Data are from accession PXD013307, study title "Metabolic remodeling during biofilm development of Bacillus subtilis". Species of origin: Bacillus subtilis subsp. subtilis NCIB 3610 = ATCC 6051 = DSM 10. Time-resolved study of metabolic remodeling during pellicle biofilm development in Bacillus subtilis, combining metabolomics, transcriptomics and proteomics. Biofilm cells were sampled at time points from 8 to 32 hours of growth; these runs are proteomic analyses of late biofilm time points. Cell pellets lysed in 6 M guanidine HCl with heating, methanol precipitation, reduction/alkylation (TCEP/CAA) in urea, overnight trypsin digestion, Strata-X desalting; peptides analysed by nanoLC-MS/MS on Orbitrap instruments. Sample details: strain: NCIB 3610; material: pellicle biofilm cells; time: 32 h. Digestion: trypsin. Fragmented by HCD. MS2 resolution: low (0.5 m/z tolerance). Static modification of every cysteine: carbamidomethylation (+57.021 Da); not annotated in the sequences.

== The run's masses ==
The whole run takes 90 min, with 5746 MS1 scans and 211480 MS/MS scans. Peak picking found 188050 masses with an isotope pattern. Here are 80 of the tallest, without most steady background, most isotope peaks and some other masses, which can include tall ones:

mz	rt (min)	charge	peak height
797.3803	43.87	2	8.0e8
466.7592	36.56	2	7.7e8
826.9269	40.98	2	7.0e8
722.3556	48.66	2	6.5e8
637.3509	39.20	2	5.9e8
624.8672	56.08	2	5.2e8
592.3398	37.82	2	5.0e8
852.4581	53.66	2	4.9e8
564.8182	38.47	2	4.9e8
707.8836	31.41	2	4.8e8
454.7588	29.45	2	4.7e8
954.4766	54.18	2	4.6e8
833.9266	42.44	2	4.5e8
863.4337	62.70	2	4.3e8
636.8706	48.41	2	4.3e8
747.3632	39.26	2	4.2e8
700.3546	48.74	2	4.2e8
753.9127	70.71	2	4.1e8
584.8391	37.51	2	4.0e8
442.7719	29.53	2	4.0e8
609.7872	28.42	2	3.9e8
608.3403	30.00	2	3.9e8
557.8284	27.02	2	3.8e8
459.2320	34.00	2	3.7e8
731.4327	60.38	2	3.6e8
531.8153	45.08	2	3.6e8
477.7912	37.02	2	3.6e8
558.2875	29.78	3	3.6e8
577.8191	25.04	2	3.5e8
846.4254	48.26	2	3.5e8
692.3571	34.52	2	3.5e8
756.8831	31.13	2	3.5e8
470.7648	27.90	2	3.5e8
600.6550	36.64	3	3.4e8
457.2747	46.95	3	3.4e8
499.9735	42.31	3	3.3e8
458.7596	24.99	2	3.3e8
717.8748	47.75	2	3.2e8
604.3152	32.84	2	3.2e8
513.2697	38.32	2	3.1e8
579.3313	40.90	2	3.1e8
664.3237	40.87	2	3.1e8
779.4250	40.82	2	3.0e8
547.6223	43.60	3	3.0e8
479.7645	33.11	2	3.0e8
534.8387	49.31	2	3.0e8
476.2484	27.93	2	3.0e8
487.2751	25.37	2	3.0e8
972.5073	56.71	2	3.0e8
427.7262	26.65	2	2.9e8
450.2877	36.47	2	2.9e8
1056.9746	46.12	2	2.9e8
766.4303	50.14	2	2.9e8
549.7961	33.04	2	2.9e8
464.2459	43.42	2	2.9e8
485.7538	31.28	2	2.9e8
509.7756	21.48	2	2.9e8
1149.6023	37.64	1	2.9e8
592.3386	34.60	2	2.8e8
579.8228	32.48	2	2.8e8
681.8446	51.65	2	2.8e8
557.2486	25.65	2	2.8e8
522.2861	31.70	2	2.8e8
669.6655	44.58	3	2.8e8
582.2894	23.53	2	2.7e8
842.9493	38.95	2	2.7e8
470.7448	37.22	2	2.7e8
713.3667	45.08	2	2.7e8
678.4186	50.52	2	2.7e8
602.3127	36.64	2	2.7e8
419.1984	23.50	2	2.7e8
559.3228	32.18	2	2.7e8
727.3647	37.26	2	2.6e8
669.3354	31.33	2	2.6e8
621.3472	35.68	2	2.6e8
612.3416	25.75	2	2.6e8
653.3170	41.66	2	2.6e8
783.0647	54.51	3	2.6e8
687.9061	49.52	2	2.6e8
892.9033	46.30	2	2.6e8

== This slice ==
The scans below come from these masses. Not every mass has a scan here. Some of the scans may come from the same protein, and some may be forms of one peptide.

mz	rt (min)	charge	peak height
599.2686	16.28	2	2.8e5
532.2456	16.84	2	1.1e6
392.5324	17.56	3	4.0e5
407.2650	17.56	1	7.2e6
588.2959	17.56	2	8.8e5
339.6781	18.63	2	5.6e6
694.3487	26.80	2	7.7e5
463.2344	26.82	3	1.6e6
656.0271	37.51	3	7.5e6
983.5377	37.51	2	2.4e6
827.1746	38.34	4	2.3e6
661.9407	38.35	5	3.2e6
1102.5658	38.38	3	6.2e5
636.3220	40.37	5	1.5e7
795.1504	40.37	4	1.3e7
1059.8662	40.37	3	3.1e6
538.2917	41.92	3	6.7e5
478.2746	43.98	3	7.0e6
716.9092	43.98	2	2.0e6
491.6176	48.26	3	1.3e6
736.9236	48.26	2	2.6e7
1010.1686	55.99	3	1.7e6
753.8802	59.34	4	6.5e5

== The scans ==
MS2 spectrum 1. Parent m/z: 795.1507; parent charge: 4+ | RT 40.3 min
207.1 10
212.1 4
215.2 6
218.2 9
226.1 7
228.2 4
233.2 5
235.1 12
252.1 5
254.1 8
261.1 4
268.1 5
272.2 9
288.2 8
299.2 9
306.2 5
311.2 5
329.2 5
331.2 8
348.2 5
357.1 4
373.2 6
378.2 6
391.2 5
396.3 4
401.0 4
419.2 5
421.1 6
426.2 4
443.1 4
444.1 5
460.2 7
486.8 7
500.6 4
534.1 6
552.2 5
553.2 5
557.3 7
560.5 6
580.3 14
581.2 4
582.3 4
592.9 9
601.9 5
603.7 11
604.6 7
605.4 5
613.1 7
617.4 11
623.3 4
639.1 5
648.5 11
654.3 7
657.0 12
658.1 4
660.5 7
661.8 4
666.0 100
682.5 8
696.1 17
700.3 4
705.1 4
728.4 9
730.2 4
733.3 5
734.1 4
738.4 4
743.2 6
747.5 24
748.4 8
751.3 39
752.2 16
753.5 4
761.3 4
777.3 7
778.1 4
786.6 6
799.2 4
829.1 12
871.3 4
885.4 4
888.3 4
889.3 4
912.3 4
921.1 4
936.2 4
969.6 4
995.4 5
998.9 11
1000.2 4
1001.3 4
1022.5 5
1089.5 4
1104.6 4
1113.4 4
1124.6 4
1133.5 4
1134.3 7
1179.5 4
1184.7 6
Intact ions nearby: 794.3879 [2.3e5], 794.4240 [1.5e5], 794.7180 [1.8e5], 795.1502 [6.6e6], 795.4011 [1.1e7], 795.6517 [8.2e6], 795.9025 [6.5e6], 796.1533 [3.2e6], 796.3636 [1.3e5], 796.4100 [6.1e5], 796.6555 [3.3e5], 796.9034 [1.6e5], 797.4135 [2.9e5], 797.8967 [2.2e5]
Leading candidate: IASFLENHPAVQTLYYPGSSNHPGHELAK
Chance of being right: 99%
From: Cystathionine gamma-lyase (mccB, O05394)
Assignments: y2 +AK 218.2, y3 +L 331.2, y5(2+) +HE 299.2, y7 +PG 751.3, y10 +SNH 1089.5, y12(2+) +GS 617.4, y13(2+) +P 666.0, y14(2+) +Y 747.5, y15(2+) +Y 829.1, y27(3+) 998.9, b3 +IAS 272.2, b4 +F 419.2, y5-NH3 580.3, b3-H2O 254.1, y5-NH3 iso1 581.2, y7 iso1 752.2

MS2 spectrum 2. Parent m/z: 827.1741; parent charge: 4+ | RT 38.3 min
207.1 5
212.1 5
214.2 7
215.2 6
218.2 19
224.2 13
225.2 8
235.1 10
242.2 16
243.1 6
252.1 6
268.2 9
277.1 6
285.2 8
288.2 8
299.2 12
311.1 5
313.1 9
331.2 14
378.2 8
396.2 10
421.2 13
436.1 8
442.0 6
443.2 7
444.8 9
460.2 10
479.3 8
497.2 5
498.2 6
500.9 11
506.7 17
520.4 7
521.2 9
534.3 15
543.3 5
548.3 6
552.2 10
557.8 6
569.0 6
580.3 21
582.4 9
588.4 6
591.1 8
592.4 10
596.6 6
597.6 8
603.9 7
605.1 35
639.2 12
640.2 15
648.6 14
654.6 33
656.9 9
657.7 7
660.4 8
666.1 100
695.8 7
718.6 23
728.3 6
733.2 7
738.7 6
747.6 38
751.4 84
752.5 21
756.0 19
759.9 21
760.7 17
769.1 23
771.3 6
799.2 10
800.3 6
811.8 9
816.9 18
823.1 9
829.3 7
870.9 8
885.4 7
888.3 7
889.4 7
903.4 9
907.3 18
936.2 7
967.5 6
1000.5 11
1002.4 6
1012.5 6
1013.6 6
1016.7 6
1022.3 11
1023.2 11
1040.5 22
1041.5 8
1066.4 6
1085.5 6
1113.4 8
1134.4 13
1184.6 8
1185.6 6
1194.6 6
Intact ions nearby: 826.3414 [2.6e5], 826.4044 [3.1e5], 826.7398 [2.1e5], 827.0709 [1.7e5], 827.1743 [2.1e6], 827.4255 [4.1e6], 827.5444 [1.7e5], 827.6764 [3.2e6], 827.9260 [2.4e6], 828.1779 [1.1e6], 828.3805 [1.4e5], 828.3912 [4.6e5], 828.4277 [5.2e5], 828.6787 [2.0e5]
Relative to scan 1, this peptide measures about 128.09 Da heavier. Recurring here: that scan's y2, y3, y5(2+), y7, y13(2+) and y14(2+).
Leading candidate: KIASFLENHPAVQTLYYPGSSNHPGHELAK
Chance of being right: 99%
From: Cystathionine gamma-lyase (mccB, O05394)
Assignments: y2 +AK 218.2, y3 +L 331.2, y4 +E 460.2, y5(2+) +H 299.2, y7 +PG 751.4, y8(2+) +H 444.8, y13(2+) 666.1, y14(2+) +Y 747.6, y17(2+) +TLY 936.2, y18(2+) +Q 1000.5, b2 +KI 242.2, b6 660.4, b8 +EN 903.4, b12(2+) 654.6, b13(2+) +Q 718.6, b16(2+) +TLY 907.3, y5-NH3 580.3, b2-H2O 224.2, a2 214.2, a3 285.2, b11(2+) or b16(3+) 605.1, b14(2+) or b21(3+) 769.1, b9 or y19-H2O(2+) 1040.5, y7 iso1 752.5

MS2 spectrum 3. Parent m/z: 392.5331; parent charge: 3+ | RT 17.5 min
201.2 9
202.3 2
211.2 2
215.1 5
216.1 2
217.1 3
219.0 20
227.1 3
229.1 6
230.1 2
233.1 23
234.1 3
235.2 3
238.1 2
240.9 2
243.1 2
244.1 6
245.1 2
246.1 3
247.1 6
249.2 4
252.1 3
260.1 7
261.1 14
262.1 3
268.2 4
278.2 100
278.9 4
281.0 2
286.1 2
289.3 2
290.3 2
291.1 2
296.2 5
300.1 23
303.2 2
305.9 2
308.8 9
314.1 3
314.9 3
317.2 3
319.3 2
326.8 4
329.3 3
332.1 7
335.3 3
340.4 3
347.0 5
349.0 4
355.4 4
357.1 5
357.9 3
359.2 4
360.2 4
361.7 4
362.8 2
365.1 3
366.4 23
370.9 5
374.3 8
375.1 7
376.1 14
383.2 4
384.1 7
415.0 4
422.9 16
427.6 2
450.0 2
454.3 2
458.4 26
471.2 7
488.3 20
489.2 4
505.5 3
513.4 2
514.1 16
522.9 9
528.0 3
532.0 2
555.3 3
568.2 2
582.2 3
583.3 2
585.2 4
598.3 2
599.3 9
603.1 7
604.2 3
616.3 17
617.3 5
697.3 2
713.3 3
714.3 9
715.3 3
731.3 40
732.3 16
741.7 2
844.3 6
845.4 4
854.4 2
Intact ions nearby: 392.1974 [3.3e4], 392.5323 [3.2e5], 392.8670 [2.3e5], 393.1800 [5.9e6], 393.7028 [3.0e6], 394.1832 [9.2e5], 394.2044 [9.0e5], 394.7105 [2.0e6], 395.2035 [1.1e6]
Leading candidate: MEAIDQNARK
Chance of being right: 99%
From: Cystathionine gamma-lyase (mccB, O05394)
Assignments: y2 +RK 303.2, y3 +A 374.3, y4 +N 488.3, y5 +Q 616.3, y5(2+) 308.8, y6 +D 731.3, y6(2+) 366.4, y7(2+) +I 422.9, y8(2+) +A 458.4, y9(2+) +E 522.9, b2 +ME 261.1, b3 +A 332.1, y5-NH3 599.3, y6-NH3 714.3, a2 233.1, y4 iso1 489.2, y5 iso1 617.3, y6-NH3 iso1 715.3, y6 iso1 732.3

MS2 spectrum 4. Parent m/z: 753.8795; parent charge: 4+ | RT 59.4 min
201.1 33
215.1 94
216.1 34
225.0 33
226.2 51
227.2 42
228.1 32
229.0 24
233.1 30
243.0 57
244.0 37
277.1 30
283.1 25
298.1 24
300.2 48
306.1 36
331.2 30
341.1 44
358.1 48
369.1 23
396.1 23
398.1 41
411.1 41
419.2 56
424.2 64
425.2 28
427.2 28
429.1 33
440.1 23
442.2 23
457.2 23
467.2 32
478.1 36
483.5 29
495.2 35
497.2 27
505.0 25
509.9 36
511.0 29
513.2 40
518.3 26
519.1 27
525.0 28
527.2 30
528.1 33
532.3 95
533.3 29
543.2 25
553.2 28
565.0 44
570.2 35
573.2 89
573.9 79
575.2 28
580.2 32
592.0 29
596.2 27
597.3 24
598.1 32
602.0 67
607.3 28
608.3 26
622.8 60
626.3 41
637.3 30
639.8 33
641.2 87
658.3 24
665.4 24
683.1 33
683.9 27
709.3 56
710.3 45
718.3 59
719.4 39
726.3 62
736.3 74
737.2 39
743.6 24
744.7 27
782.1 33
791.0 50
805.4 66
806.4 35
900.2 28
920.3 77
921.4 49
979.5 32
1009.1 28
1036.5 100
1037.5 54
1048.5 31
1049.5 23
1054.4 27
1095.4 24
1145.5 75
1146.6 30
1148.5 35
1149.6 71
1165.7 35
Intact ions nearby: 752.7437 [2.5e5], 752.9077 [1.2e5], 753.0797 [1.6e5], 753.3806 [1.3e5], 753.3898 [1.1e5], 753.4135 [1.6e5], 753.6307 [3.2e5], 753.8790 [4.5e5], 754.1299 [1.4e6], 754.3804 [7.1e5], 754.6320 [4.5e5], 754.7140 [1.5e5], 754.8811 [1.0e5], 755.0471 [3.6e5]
Leading candidate: ELGEELHFVQNSTGGVLGPQDSWLLMR
Chance of being right: 99%
From: Cystathionine gamma-lyase (mccB, O05394)
Assignments: y2 +MR 306.1, y3 +L 419.2, y4 +L 532.3, y5 +W 718.3, y6 +S 805.4, y7 +D 920.3, y8 +Q 1048.5, y9 +P 1145.5, y11(2+) +LG 658.3, y13(2+) +GV 736.3, b2 +EL 243.0, b4 +GE 429.1, b8(2+) 478.1, b9 +V 1054.4, b10(2+) +Q 592.0, b22(2+) 1148.5, a2 215.1, y4 iso1 533.3, y6 iso1 806.4, y7 iso1 921.4, y8 iso1 1049.5, y9 iso1 1146.6

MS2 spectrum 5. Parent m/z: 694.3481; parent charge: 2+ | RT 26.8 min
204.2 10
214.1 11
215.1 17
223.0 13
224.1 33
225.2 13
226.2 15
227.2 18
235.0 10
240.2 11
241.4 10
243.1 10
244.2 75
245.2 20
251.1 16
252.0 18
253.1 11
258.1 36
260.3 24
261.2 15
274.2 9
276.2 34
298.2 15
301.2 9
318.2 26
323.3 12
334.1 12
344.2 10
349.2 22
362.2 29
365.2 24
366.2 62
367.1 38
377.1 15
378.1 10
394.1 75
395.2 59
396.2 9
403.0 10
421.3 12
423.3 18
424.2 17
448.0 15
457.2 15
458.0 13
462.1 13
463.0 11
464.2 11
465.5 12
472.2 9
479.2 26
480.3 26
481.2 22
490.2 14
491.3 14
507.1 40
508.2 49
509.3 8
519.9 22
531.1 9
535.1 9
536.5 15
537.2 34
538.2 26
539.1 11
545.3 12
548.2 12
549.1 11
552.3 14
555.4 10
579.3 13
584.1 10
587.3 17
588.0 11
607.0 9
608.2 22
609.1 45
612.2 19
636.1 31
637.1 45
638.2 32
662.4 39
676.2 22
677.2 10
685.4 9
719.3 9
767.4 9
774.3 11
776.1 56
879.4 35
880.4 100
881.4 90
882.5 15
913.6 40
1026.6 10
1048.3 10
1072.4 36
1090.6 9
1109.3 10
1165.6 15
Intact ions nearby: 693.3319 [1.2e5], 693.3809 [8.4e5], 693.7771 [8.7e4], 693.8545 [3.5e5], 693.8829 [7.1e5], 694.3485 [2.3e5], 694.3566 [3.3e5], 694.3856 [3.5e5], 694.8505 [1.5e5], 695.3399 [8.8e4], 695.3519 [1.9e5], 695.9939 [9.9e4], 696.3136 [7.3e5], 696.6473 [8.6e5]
Leading candidate: TLM[Oxidation]IHGGITGDEK
Chance of being right: 99%
From: Cystathionine gamma-lyase (mccB, O05394)
Assignments: y2 +EK 276.2, y6 662.4, y7 +G 719.3, y9 +HG 913.6, y10 +I 1026.6, b2 +TL 215.1, b3 +M[Oxidation] 362.2, b5 +IH 612.2, b3-H2O 344.2, a3 334.1, b4-H2O or y9(2+) 457.2, precursor-H2O(2+) 685.4

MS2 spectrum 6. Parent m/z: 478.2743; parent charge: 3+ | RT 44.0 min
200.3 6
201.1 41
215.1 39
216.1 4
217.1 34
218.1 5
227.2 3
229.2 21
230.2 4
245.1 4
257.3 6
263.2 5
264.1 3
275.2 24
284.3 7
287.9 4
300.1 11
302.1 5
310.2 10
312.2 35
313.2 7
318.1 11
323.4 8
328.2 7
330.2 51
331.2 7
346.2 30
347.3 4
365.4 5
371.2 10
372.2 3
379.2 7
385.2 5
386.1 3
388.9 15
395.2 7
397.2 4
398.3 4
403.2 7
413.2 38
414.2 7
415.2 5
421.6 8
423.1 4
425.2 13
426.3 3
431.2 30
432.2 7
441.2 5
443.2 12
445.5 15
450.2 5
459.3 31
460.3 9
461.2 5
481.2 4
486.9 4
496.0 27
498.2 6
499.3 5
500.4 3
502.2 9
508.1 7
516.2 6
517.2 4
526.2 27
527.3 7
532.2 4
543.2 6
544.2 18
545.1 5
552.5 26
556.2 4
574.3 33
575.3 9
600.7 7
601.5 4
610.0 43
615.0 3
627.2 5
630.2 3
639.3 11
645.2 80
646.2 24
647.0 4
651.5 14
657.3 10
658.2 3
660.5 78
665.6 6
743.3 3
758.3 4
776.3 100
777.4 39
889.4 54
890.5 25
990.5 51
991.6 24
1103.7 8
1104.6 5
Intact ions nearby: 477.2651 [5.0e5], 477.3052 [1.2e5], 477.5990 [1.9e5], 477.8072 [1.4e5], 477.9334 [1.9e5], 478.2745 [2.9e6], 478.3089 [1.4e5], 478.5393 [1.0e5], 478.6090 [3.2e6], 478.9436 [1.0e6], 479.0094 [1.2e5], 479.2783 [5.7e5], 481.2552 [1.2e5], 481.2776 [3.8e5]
Leading candidate: ITDLTLMADIAKK
Chance of being right: 99%
From: Cystathionine gamma-lyase (mccB, O05394)
Assignments: y2 +KK 275.2, y3 +A 346.2, y4 +I 459.3, y5 +D 574.3, y6 +A 645.2, y6(2+) 323.4, y7 +M 776.3, y7(2+) 388.9, y8 +L 889.4, y8(2+) 445.5, y9 +T 990.5, y9(2+) 496.0, y10 +L 1103.7, y10(2+) 552.5, y11(2+) +D 610.0, y12(2+) +T 660.5, b2 +IT 215.1, b3 +D 330.2, b4 +L 443.2, b6 +TL 657.3, y3-H2O 328.2, y12-H2O(2+) 651.5, b3-H2O 312.2, b4-H2O 425.2, b5-H2O 526.2, a3 302.1, b5 or b10(2+) 544.2, b4-H2O iso1 426.3, y4 iso1 460.3, b5-H2O iso1 527.3, y5 iso1 575.3, y6 iso1 646.2, b6 iso1 658.2, y7 iso1 777.4, y8 iso1 890.5, y9 iso1 991.6, y10 iso1 1104.6

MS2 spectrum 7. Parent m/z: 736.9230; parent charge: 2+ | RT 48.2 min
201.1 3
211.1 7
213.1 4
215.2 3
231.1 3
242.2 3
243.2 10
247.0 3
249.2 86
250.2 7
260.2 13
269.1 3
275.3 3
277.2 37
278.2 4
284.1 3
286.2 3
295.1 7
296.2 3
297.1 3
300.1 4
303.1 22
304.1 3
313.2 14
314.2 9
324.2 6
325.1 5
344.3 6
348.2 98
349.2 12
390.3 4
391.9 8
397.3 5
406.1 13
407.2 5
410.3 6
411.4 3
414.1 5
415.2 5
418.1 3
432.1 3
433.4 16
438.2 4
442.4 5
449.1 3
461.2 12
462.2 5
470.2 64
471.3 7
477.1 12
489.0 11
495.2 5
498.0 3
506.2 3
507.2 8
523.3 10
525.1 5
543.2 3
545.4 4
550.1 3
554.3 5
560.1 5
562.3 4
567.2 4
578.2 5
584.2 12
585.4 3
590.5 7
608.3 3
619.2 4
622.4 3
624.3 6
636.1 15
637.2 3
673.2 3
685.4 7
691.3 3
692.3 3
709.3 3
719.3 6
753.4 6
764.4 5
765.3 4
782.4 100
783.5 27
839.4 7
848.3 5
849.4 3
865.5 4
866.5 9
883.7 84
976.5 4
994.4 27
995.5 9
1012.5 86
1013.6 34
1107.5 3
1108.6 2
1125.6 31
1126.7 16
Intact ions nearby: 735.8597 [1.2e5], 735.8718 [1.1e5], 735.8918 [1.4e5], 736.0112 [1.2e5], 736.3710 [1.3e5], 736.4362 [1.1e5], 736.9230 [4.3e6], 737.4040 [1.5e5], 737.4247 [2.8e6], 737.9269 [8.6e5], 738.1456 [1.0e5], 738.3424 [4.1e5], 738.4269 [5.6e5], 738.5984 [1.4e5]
Leading candidate: AIYIETPTNPLLK
Chance of being right: 99%
From: Cystathionine gamma-lyase (mccB, O05394)
Assignments: y2 +LK 260.2, y4 +PL 470.2, y5 +N 584.2, y6 +T 685.4, y7 +P 782.4, y8 +T 883.7, y9 +E 1012.5, y10 +I 1125.6, b3 +AIY 348.2, b4 +I 461.2, b6 +ET 691.3, y2-H2O 242.2, y2-NH3 243.2, y8-H2O 865.5, y8-NH3 866.5, y9-H2O 994.4, b6-H2O 673.2, a5 562.3, y8-H2O(2+) or a4 433.4, b4 iso1 462.2, y4 iso1 471.3, y5 iso1 585.4, y7 iso1 783.5, y9 iso1 1013.6, y10 iso1 1126.7

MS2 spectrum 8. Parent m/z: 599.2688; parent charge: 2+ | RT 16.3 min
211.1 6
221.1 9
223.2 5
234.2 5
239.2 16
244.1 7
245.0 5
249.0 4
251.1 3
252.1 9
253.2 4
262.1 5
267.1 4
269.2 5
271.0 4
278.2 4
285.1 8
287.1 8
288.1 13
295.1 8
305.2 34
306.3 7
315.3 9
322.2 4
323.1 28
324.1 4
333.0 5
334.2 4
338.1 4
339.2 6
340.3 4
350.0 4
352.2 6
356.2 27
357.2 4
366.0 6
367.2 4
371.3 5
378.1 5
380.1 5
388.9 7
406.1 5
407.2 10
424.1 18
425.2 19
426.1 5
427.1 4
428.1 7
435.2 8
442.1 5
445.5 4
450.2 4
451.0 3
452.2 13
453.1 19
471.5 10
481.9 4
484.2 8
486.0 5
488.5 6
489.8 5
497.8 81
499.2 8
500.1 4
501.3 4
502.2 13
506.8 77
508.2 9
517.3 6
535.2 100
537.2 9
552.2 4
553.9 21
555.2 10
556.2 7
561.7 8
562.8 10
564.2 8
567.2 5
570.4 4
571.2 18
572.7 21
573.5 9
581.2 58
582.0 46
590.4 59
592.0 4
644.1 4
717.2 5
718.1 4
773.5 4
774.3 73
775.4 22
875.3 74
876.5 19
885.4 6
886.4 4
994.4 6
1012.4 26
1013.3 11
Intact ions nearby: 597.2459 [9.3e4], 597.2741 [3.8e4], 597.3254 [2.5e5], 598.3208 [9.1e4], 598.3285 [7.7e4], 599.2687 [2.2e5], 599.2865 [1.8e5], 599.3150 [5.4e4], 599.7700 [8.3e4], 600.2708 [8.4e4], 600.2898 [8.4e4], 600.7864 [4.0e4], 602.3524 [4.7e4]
Leading candidate: GQHTGYEYSR
Chance of being right: 99%
From: Cystathionine gamma-lyase (mccB, O05394)
Assignments: y2 +SR 262.1, y3 +Y 425.2, y5 +YE 717.2, y6 +G 774.3, y7 +T 875.3, y8 +H 1012.4, y8(2+) 506.8, b3 +GQH 323.1, b4 +T 424.1, b6 +GY 644.1, y2-H2O 244.1, y4-NH3 537.2, y8-H2O 994.4, y8-H2O(2+) 497.8, b3-H2O 305.2, b4-H2O 406.1, a3 295.1, b4-NH3 or y3-H2O 407.2, precursor-H2O(2+) 590.4, y3 iso1 426.1, y6 iso1 775.4, y8 iso1 1013.3

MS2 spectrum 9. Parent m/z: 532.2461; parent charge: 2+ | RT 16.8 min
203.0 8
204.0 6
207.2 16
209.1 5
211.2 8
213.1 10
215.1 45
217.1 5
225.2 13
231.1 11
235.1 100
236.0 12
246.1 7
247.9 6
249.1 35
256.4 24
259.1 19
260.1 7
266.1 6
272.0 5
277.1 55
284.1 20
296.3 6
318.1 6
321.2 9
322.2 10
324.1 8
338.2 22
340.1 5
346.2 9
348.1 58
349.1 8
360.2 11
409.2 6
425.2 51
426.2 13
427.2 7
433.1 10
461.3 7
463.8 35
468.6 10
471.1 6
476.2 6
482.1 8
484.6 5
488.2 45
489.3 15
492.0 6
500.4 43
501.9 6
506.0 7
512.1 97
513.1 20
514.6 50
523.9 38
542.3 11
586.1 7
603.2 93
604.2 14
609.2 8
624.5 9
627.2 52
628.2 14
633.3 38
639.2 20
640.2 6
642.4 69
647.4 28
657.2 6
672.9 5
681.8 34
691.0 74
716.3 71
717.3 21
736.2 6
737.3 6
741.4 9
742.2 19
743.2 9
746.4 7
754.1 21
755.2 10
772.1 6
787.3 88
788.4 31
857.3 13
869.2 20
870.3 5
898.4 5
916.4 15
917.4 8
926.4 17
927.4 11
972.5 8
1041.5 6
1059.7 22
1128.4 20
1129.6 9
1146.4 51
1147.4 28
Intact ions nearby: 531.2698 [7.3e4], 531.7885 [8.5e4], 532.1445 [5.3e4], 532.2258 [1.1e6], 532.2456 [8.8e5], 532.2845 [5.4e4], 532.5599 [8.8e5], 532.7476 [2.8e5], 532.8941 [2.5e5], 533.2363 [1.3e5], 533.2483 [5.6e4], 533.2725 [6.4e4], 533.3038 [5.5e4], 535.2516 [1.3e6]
Leading candidate: M[Oxidation]EAIDQNAR
Chance of being right: 99%
From: Cystathionine gamma-lyase (mccB, O05394)
Assignments: y2 +AR 246.1, y3 +N 360.2, y4 +Q 488.2, y5 +D 603.2, y6 +I 716.3, y7 +A 787.3, y8 +E 916.4, b2 +M[Oxidation]E 277.1, b3 +A 348.1, b4 +I 461.3, y4-NH3 471.1, y5-NH3 586.1, y8-H2O 898.4, b2-H2O 259.1, a2 249.1, a4 433.1, y4 iso1 489.3, y5 iso1 604.2, y6 iso1 717.3, y7 iso1 788.4, y8 iso1 917.4

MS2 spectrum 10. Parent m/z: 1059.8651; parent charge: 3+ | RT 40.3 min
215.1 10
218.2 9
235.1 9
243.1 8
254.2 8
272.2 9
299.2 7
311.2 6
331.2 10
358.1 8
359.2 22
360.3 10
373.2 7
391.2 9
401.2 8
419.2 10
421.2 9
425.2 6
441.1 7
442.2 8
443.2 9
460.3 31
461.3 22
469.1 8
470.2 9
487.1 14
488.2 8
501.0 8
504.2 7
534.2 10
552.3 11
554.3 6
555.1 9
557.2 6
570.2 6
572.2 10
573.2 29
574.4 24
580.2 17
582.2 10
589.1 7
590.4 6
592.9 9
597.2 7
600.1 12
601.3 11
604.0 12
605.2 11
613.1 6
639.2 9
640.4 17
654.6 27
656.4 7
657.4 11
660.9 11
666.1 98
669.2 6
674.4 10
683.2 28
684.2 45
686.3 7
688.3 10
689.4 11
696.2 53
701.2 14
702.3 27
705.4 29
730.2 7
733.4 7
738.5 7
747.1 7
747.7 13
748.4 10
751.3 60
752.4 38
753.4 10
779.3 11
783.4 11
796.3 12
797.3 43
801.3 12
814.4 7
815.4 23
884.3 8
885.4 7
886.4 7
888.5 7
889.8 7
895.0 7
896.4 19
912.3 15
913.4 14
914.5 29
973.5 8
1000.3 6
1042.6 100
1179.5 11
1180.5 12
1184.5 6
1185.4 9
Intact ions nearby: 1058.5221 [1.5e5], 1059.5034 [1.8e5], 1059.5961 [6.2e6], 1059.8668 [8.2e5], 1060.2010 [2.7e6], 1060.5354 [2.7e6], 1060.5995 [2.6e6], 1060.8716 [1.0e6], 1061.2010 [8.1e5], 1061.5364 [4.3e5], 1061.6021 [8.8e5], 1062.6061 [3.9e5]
The same neutral mass as scan 1, in a different charge state and at about the same time. The peaks in common include that scan's b3, b4, y2, y3, y5(2+), y7, y13(2+) and y14(2+).
Leading candidate: IASFLENHPAVQTLYYPGSSNHPGHELAK
Chance of being right: 99%
From: Cystathionine gamma-lyase (mccB, O05394)
Assignments: y2 +AK 218.2, y3 +L 331.2, y4 +E 460.3, y5 +H 597.2, y5(2+) 299.2, y7 +PG 751.3, y8 +H 888.5, y13(2+) 666.1, y14(2+) +Y 747.7, b3 +IAS 272.2, b4 +F 419.2, b8 912.3, b11 +PAV 1179.5, y4-H2O 442.2, y4-NH3 443.2, y7-H2O 733.4, b3-H2O 254.2, b4-H2O 401.2, y7 iso1 752.4

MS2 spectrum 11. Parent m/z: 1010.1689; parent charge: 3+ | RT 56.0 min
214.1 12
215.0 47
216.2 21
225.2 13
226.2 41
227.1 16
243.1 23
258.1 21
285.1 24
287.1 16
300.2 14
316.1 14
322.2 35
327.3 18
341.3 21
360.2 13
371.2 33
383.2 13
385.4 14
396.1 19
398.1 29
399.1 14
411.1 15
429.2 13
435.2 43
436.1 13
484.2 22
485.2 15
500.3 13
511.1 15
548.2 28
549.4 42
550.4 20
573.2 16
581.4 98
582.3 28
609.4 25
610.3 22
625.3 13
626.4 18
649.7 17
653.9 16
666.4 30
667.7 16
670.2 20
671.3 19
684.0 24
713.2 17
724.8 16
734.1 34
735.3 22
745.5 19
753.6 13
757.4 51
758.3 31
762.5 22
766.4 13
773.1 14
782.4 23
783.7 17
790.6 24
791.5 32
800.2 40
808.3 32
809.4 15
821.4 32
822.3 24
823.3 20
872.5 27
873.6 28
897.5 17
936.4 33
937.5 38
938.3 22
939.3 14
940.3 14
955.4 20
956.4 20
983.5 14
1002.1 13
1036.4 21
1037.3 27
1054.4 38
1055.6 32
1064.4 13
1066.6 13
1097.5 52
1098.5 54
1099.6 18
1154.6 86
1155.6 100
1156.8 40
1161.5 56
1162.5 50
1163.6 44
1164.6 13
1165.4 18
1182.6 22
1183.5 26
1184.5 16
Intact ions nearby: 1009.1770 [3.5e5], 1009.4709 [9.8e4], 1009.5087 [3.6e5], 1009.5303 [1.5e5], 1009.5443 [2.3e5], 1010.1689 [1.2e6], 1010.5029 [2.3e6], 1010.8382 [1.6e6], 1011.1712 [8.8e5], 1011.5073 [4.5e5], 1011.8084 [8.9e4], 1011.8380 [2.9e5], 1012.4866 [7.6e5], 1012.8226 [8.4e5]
Compared with scan 4, this peptide measures about 16.00 Da heavier. The peaks in common include that scan's b2, b4 and b9. Moved by the same mass: scan 4's y2 to 322.2, y3 to 435.2, y4 to 548.2, y6 to 821.4, y7 to 936.4.
Leading candidate: ELGEELHFVQNSTGGVLGPQDSWLLM[Oxidation]R
Chance of being right: 99%
From: Cystathionine gamma-lyase (mccB, O05394)
Assignments: y2 +M[Oxidation]R 322.2, y3 +L 435.2, y4 +L 548.2, y6 +SW 821.4, y7 +D 936.4, y8 +Q 1064.4, y9 +P 1161.5, y9(2+) 581.4, y11(2+) +LG 666.4, y14(2+) +GGV 773.1, b2 +EL 243.1, b4 +GE 429.2, b7 +ELH 808.3, b8 +F 955.4, b9 +V 1054.4, b10 +Q 1182.6, b15(2+) 800.2, b19(2+) 983.5, b10-NH3 1165.4, a2 215.0, b4-H2O or y6(2+) 411.1, y3 iso1 436.1, b7 iso1 809.4, b9 iso1 1055.6, y9 iso1 1162.5

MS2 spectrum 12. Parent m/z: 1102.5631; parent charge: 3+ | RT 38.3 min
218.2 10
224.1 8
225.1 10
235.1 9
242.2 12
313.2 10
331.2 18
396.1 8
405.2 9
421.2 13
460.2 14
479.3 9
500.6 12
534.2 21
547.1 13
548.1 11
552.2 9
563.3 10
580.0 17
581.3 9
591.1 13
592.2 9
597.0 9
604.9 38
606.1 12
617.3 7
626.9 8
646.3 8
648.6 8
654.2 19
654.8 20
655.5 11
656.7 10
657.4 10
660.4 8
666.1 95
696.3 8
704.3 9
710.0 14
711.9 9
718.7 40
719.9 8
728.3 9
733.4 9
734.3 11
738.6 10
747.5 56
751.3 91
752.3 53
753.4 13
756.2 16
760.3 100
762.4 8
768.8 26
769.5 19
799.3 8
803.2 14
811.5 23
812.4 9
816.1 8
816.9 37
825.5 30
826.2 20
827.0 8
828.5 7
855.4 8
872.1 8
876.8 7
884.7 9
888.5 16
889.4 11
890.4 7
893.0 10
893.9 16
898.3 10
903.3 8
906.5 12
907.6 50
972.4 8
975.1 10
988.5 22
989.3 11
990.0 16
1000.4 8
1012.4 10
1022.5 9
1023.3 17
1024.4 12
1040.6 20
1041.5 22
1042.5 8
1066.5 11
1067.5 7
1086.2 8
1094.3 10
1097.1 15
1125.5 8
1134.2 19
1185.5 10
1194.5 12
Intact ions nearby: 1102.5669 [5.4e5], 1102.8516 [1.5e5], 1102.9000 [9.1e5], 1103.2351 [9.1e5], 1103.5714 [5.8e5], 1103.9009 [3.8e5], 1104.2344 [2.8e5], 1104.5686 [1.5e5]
Same neutral mass as scan 2, in a different charge state and at about the same time. Shared peaks include scan 2's b8, b13(2+), y2, y3, y4, y7, y13(2+) and y14(2+).
Leading candidate: KIASFLENHPAVQTLYYPGSSNHPGHELAK
Chance of being right: 99%
From: Cystathionine gamma-lyase (mccB, O05394)
Assignments: y2 +AK 218.2, y3 +L 331.2, y4 +E 460.2, y6 +GH 654.2, y7 +P 751.3, y8 +H 888.5, y12(2+) 617.3, y13(2+) +P 666.1, y14(2+) +Y 747.5, b2 +KI 242.2, b6 660.4, b8 +EN 903.3, b9 +H 1040.6, b13(2+) 718.7, b15(2+) +TL 825.5, b17(2+) +YY 988.5, y7-H2O 733.4, b2-H2O 224.1, b2-NH3 225.1, b3 or y3-H2O 313.2, b11(2+) or b16(3+) 604.9, b14(2+) or b21(3+) 768.8, b15-H2O(2+) or b15-NH3(2+) 816.9, b9-H2O or y28(3+) 1022.5, y7 iso1 752.3, y8 iso1 889.4

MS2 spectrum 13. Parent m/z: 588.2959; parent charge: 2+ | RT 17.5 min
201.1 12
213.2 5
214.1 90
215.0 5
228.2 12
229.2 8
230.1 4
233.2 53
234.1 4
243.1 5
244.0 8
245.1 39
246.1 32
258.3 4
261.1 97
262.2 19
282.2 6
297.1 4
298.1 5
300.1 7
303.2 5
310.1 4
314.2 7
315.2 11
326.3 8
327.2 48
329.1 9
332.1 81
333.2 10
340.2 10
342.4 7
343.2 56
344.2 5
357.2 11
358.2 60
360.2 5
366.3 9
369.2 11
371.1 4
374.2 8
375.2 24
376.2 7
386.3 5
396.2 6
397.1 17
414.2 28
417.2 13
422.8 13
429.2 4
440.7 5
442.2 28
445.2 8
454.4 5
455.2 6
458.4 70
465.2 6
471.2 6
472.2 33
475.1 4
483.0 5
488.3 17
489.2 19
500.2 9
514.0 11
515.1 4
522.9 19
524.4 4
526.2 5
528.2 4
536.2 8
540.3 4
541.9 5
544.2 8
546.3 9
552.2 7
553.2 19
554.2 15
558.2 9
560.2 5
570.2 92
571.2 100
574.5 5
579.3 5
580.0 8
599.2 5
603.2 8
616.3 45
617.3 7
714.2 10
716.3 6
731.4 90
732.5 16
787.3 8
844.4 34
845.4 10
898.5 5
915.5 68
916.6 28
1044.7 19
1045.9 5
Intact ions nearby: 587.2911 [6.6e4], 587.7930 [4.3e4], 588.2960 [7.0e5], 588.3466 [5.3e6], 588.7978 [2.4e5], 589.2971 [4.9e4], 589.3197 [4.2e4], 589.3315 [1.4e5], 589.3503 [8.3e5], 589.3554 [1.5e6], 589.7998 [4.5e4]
The same neutral mass as scan 3, at another charge and at about the same time. The peaks in common include that scan's y3, y4, y5, y6, y6(2+), y7(2+), y8(2+) and y9(2+).
Leading candidate: MEAIDQNARK
Chance of being right: 99%
From: Cystathionine gamma-lyase (mccB, O05394)
Assignments: y2 +RK 303.2, y3 +A 374.2, y4 +N 488.3, y5 +Q 616.3, y6 +D 731.4, y6(2+) 366.3, y7 +I 844.4, y7(2+) 422.8, y8 +A 915.5, y8(2+) 458.4, y9 +E 1044.7, y9(2+) 522.9, b2 +ME 261.1, b3 +A 332.1, b4 +I 445.2, b5 +D 560.2, y8-NH3 898.5, b2-H2O 243.1, a2 233.2, a4 417.2, y3-NH3 or y6-H2O(2+) 357.2, y5 iso1 617.3, y6 iso1 732.5, y7 iso1 845.4, y8 iso1 916.6

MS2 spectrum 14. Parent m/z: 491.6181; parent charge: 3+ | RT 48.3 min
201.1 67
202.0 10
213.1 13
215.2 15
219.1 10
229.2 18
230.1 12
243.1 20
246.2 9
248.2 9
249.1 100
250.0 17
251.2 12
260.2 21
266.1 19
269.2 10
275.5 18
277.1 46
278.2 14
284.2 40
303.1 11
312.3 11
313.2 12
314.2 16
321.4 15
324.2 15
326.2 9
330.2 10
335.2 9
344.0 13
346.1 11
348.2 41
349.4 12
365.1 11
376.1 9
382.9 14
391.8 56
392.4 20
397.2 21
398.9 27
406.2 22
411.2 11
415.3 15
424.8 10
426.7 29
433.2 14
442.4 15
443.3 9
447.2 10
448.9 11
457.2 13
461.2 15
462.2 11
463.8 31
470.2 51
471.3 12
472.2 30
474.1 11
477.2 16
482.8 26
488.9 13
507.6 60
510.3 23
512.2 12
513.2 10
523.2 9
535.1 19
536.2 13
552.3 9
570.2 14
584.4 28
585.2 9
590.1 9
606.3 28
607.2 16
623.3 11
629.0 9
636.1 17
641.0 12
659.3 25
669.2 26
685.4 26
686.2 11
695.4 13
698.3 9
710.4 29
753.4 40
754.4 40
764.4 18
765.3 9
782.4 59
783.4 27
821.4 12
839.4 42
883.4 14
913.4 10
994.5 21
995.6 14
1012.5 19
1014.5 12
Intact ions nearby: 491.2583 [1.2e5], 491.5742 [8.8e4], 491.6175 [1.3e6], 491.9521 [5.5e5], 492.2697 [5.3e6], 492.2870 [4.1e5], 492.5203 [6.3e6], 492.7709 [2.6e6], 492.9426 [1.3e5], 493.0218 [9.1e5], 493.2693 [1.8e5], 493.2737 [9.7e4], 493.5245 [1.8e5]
The same neutral mass as scan 7, in a different charge state and at about the same time. Recurring here: scan 7's b4, y2, y4, y5, y6, y7, y8 and y9.
Leading candidate: AIYIETPTNPLLK
Chance of being right: 99%
From: Cystathionine gamma-lyase (mccB, O05394)
Assignments: y2 +LK 260.2, y4 +PL 470.2, y5 +N 584.4, y6 +T 685.4, y7 +P 782.4, y7(2+) 391.8, y8 +T 883.4, y8(2+) 442.4, y9 +E 1012.5, b3 +AIY 348.2, b4 +I 461.2, b6(2+) +ET 346.1, y2-NH3 243.1, y4 iso1 471.3, y5 iso1 585.2, y6 iso1 686.2, y7 iso1 783.4

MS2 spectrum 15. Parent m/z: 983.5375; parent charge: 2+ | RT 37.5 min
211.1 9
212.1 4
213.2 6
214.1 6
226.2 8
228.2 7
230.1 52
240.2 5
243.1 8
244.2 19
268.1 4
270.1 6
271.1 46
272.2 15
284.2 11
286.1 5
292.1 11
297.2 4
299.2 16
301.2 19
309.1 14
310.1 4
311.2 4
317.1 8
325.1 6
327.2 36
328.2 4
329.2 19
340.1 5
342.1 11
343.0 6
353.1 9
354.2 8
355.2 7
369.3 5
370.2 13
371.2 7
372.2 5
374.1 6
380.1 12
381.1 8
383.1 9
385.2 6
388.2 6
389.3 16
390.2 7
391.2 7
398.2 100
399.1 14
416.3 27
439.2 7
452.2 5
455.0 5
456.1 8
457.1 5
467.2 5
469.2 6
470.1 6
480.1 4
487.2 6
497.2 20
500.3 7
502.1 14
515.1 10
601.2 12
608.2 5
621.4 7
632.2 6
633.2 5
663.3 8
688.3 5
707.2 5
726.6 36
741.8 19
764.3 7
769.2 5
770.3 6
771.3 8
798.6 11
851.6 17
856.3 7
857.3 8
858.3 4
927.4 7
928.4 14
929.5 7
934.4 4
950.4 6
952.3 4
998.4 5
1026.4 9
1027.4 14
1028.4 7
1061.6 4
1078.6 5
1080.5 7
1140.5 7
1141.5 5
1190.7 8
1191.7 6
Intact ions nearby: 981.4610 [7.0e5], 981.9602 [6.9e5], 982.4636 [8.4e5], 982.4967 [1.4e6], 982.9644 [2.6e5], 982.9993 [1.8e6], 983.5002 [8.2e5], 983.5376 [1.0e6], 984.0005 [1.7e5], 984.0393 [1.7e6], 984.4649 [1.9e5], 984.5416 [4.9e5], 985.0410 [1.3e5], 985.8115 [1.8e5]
Leading candidate: TGAVSVPIYQVSTYKQPK
Chance of being right: 99%
From: Cystathionine gamma-lyase (mccB, O05394)
Assignments: y2 +PK 244.2, y4 +KQ 500.3, y5 +Y 663.3, y7 +ST 851.6, y9 +QV 1078.6, y12(2+) +PIY 726.6, b3 +TGA 230.1, b4 +V 329.2, b5 +S 416.3, y2-H2O 226.2, y9-NH3 1061.6, b5-H2O 398.2, b6-H2O 497.2, a4 301.2, a5 388.2, a6 487.2, b5-H2O iso1 399.1

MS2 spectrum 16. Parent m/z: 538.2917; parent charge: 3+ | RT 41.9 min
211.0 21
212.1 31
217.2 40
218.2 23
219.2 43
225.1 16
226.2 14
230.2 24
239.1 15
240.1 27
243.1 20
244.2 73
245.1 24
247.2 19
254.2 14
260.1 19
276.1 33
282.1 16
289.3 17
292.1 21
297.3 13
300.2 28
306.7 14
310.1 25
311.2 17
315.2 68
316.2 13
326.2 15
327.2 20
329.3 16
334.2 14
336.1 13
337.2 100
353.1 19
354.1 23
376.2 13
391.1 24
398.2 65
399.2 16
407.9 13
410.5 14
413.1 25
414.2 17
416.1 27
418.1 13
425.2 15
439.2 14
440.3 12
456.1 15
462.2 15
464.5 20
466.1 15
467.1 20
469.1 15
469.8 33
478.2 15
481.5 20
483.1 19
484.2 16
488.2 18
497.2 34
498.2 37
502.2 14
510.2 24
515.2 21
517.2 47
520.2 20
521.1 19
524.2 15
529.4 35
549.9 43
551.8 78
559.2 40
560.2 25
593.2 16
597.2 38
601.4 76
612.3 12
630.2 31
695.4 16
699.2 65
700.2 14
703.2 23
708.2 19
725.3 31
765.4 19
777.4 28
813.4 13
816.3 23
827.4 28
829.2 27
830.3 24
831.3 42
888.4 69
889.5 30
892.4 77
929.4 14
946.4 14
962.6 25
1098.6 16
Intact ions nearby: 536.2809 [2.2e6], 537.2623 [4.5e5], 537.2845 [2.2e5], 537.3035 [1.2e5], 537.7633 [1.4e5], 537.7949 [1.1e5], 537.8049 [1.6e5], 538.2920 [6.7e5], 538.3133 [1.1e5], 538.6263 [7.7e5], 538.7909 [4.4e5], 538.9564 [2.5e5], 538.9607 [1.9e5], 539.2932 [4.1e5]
Compared with scan 15, the neutral mass is about 353.21 Da lighter. Shared peaks include scan 15's b5. Moved by the same mass, divided by the ion's charge: scan 15's y5 to 310.1 (y2 here), y7 to 498.2 (y4 here), y9 to 725.3 (y6 here), y12(2+) to 549.9 (y9(2+) here).
Leading candidate: TGAVSVPIYQVSTYK
Chance of being right: 99%
From: Cystathionine gamma-lyase (mccB, O05394)
Assignments: y2 +YK 310.1, y4 +ST 498.2, y5 +V 597.2, y6 +Q 725.3, y9 +PIY 1098.6, y9(2+) 549.9, b5 416.1, b6 +V 515.2, b7 +P 612.3, b7(2+) 306.7, y2-H2O 292.1, y6-NH3 708.2, b3-H2O 212.1, b6-H2O 497.2, y7 or b9 888.4

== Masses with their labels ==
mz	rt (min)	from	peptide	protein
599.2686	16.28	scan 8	GQHTGYEYSR	mccB
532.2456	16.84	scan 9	M[Oxidation]EAIDQNAR	mccB
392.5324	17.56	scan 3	MEAIDQNARK	mccB
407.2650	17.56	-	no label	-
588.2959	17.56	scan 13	MEAIDQNARK	mccB
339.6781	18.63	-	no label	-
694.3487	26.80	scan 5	TLM[Oxidation]IHGGITGDEK	mccB
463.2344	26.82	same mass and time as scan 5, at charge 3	TLM[Oxidation]IHGGITGDEK	mccB
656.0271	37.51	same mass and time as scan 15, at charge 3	TGAVSVPIYQVSTYKQPK	mccB
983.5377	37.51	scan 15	TGAVSVPIYQVSTYKQPK	mccB
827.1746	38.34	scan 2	KIASFLENHPAVQTLYYPGSSNHPGHELAK	mccB
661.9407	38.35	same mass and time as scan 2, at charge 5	KIASFLENHPAVQTLYYPGSSNHPGHELAK	mccB
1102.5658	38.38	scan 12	KIASFLENHPAVQTLYYPGSSNHPGHELAK	mccB
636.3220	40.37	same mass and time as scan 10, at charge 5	IASFLENHPAVQTLYYPGSSNHPGHELAK	mccB
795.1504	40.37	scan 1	IASFLENHPAVQTLYYPGSSNHPGHELAK	mccB
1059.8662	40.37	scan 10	IASFLENHPAVQTLYYPGSSNHPGHELAK	mccB
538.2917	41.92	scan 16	TGAVSVPIYQVSTYK	mccB
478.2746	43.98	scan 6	ITDLTLMADIAKK	mccB
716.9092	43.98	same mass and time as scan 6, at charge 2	ITDLTLMADIAKK	mccB
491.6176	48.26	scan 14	AIYIETPTNPLLK	mccB
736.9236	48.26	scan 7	AIYIETPTNPLLK	mccB
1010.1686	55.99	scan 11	ELGEELHFVQNSTGGVLGPQDSWLLM[Oxidation]R	mccB
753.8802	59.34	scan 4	ELGEELHFVQNSTGGVLGPQDSWLLMR	mccB

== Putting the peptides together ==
- Scans 1, 2, 3, 4, 5, 6, 7, 8, 9, 10, 11, 12, 13, 14, 15 and 16: 11 peptides of Cystathionine gamma-lyase (mccB, O05394). These scans cover residues 5-35, 37-46, 137-162, 214-240 and 249-287 of its 379 residues.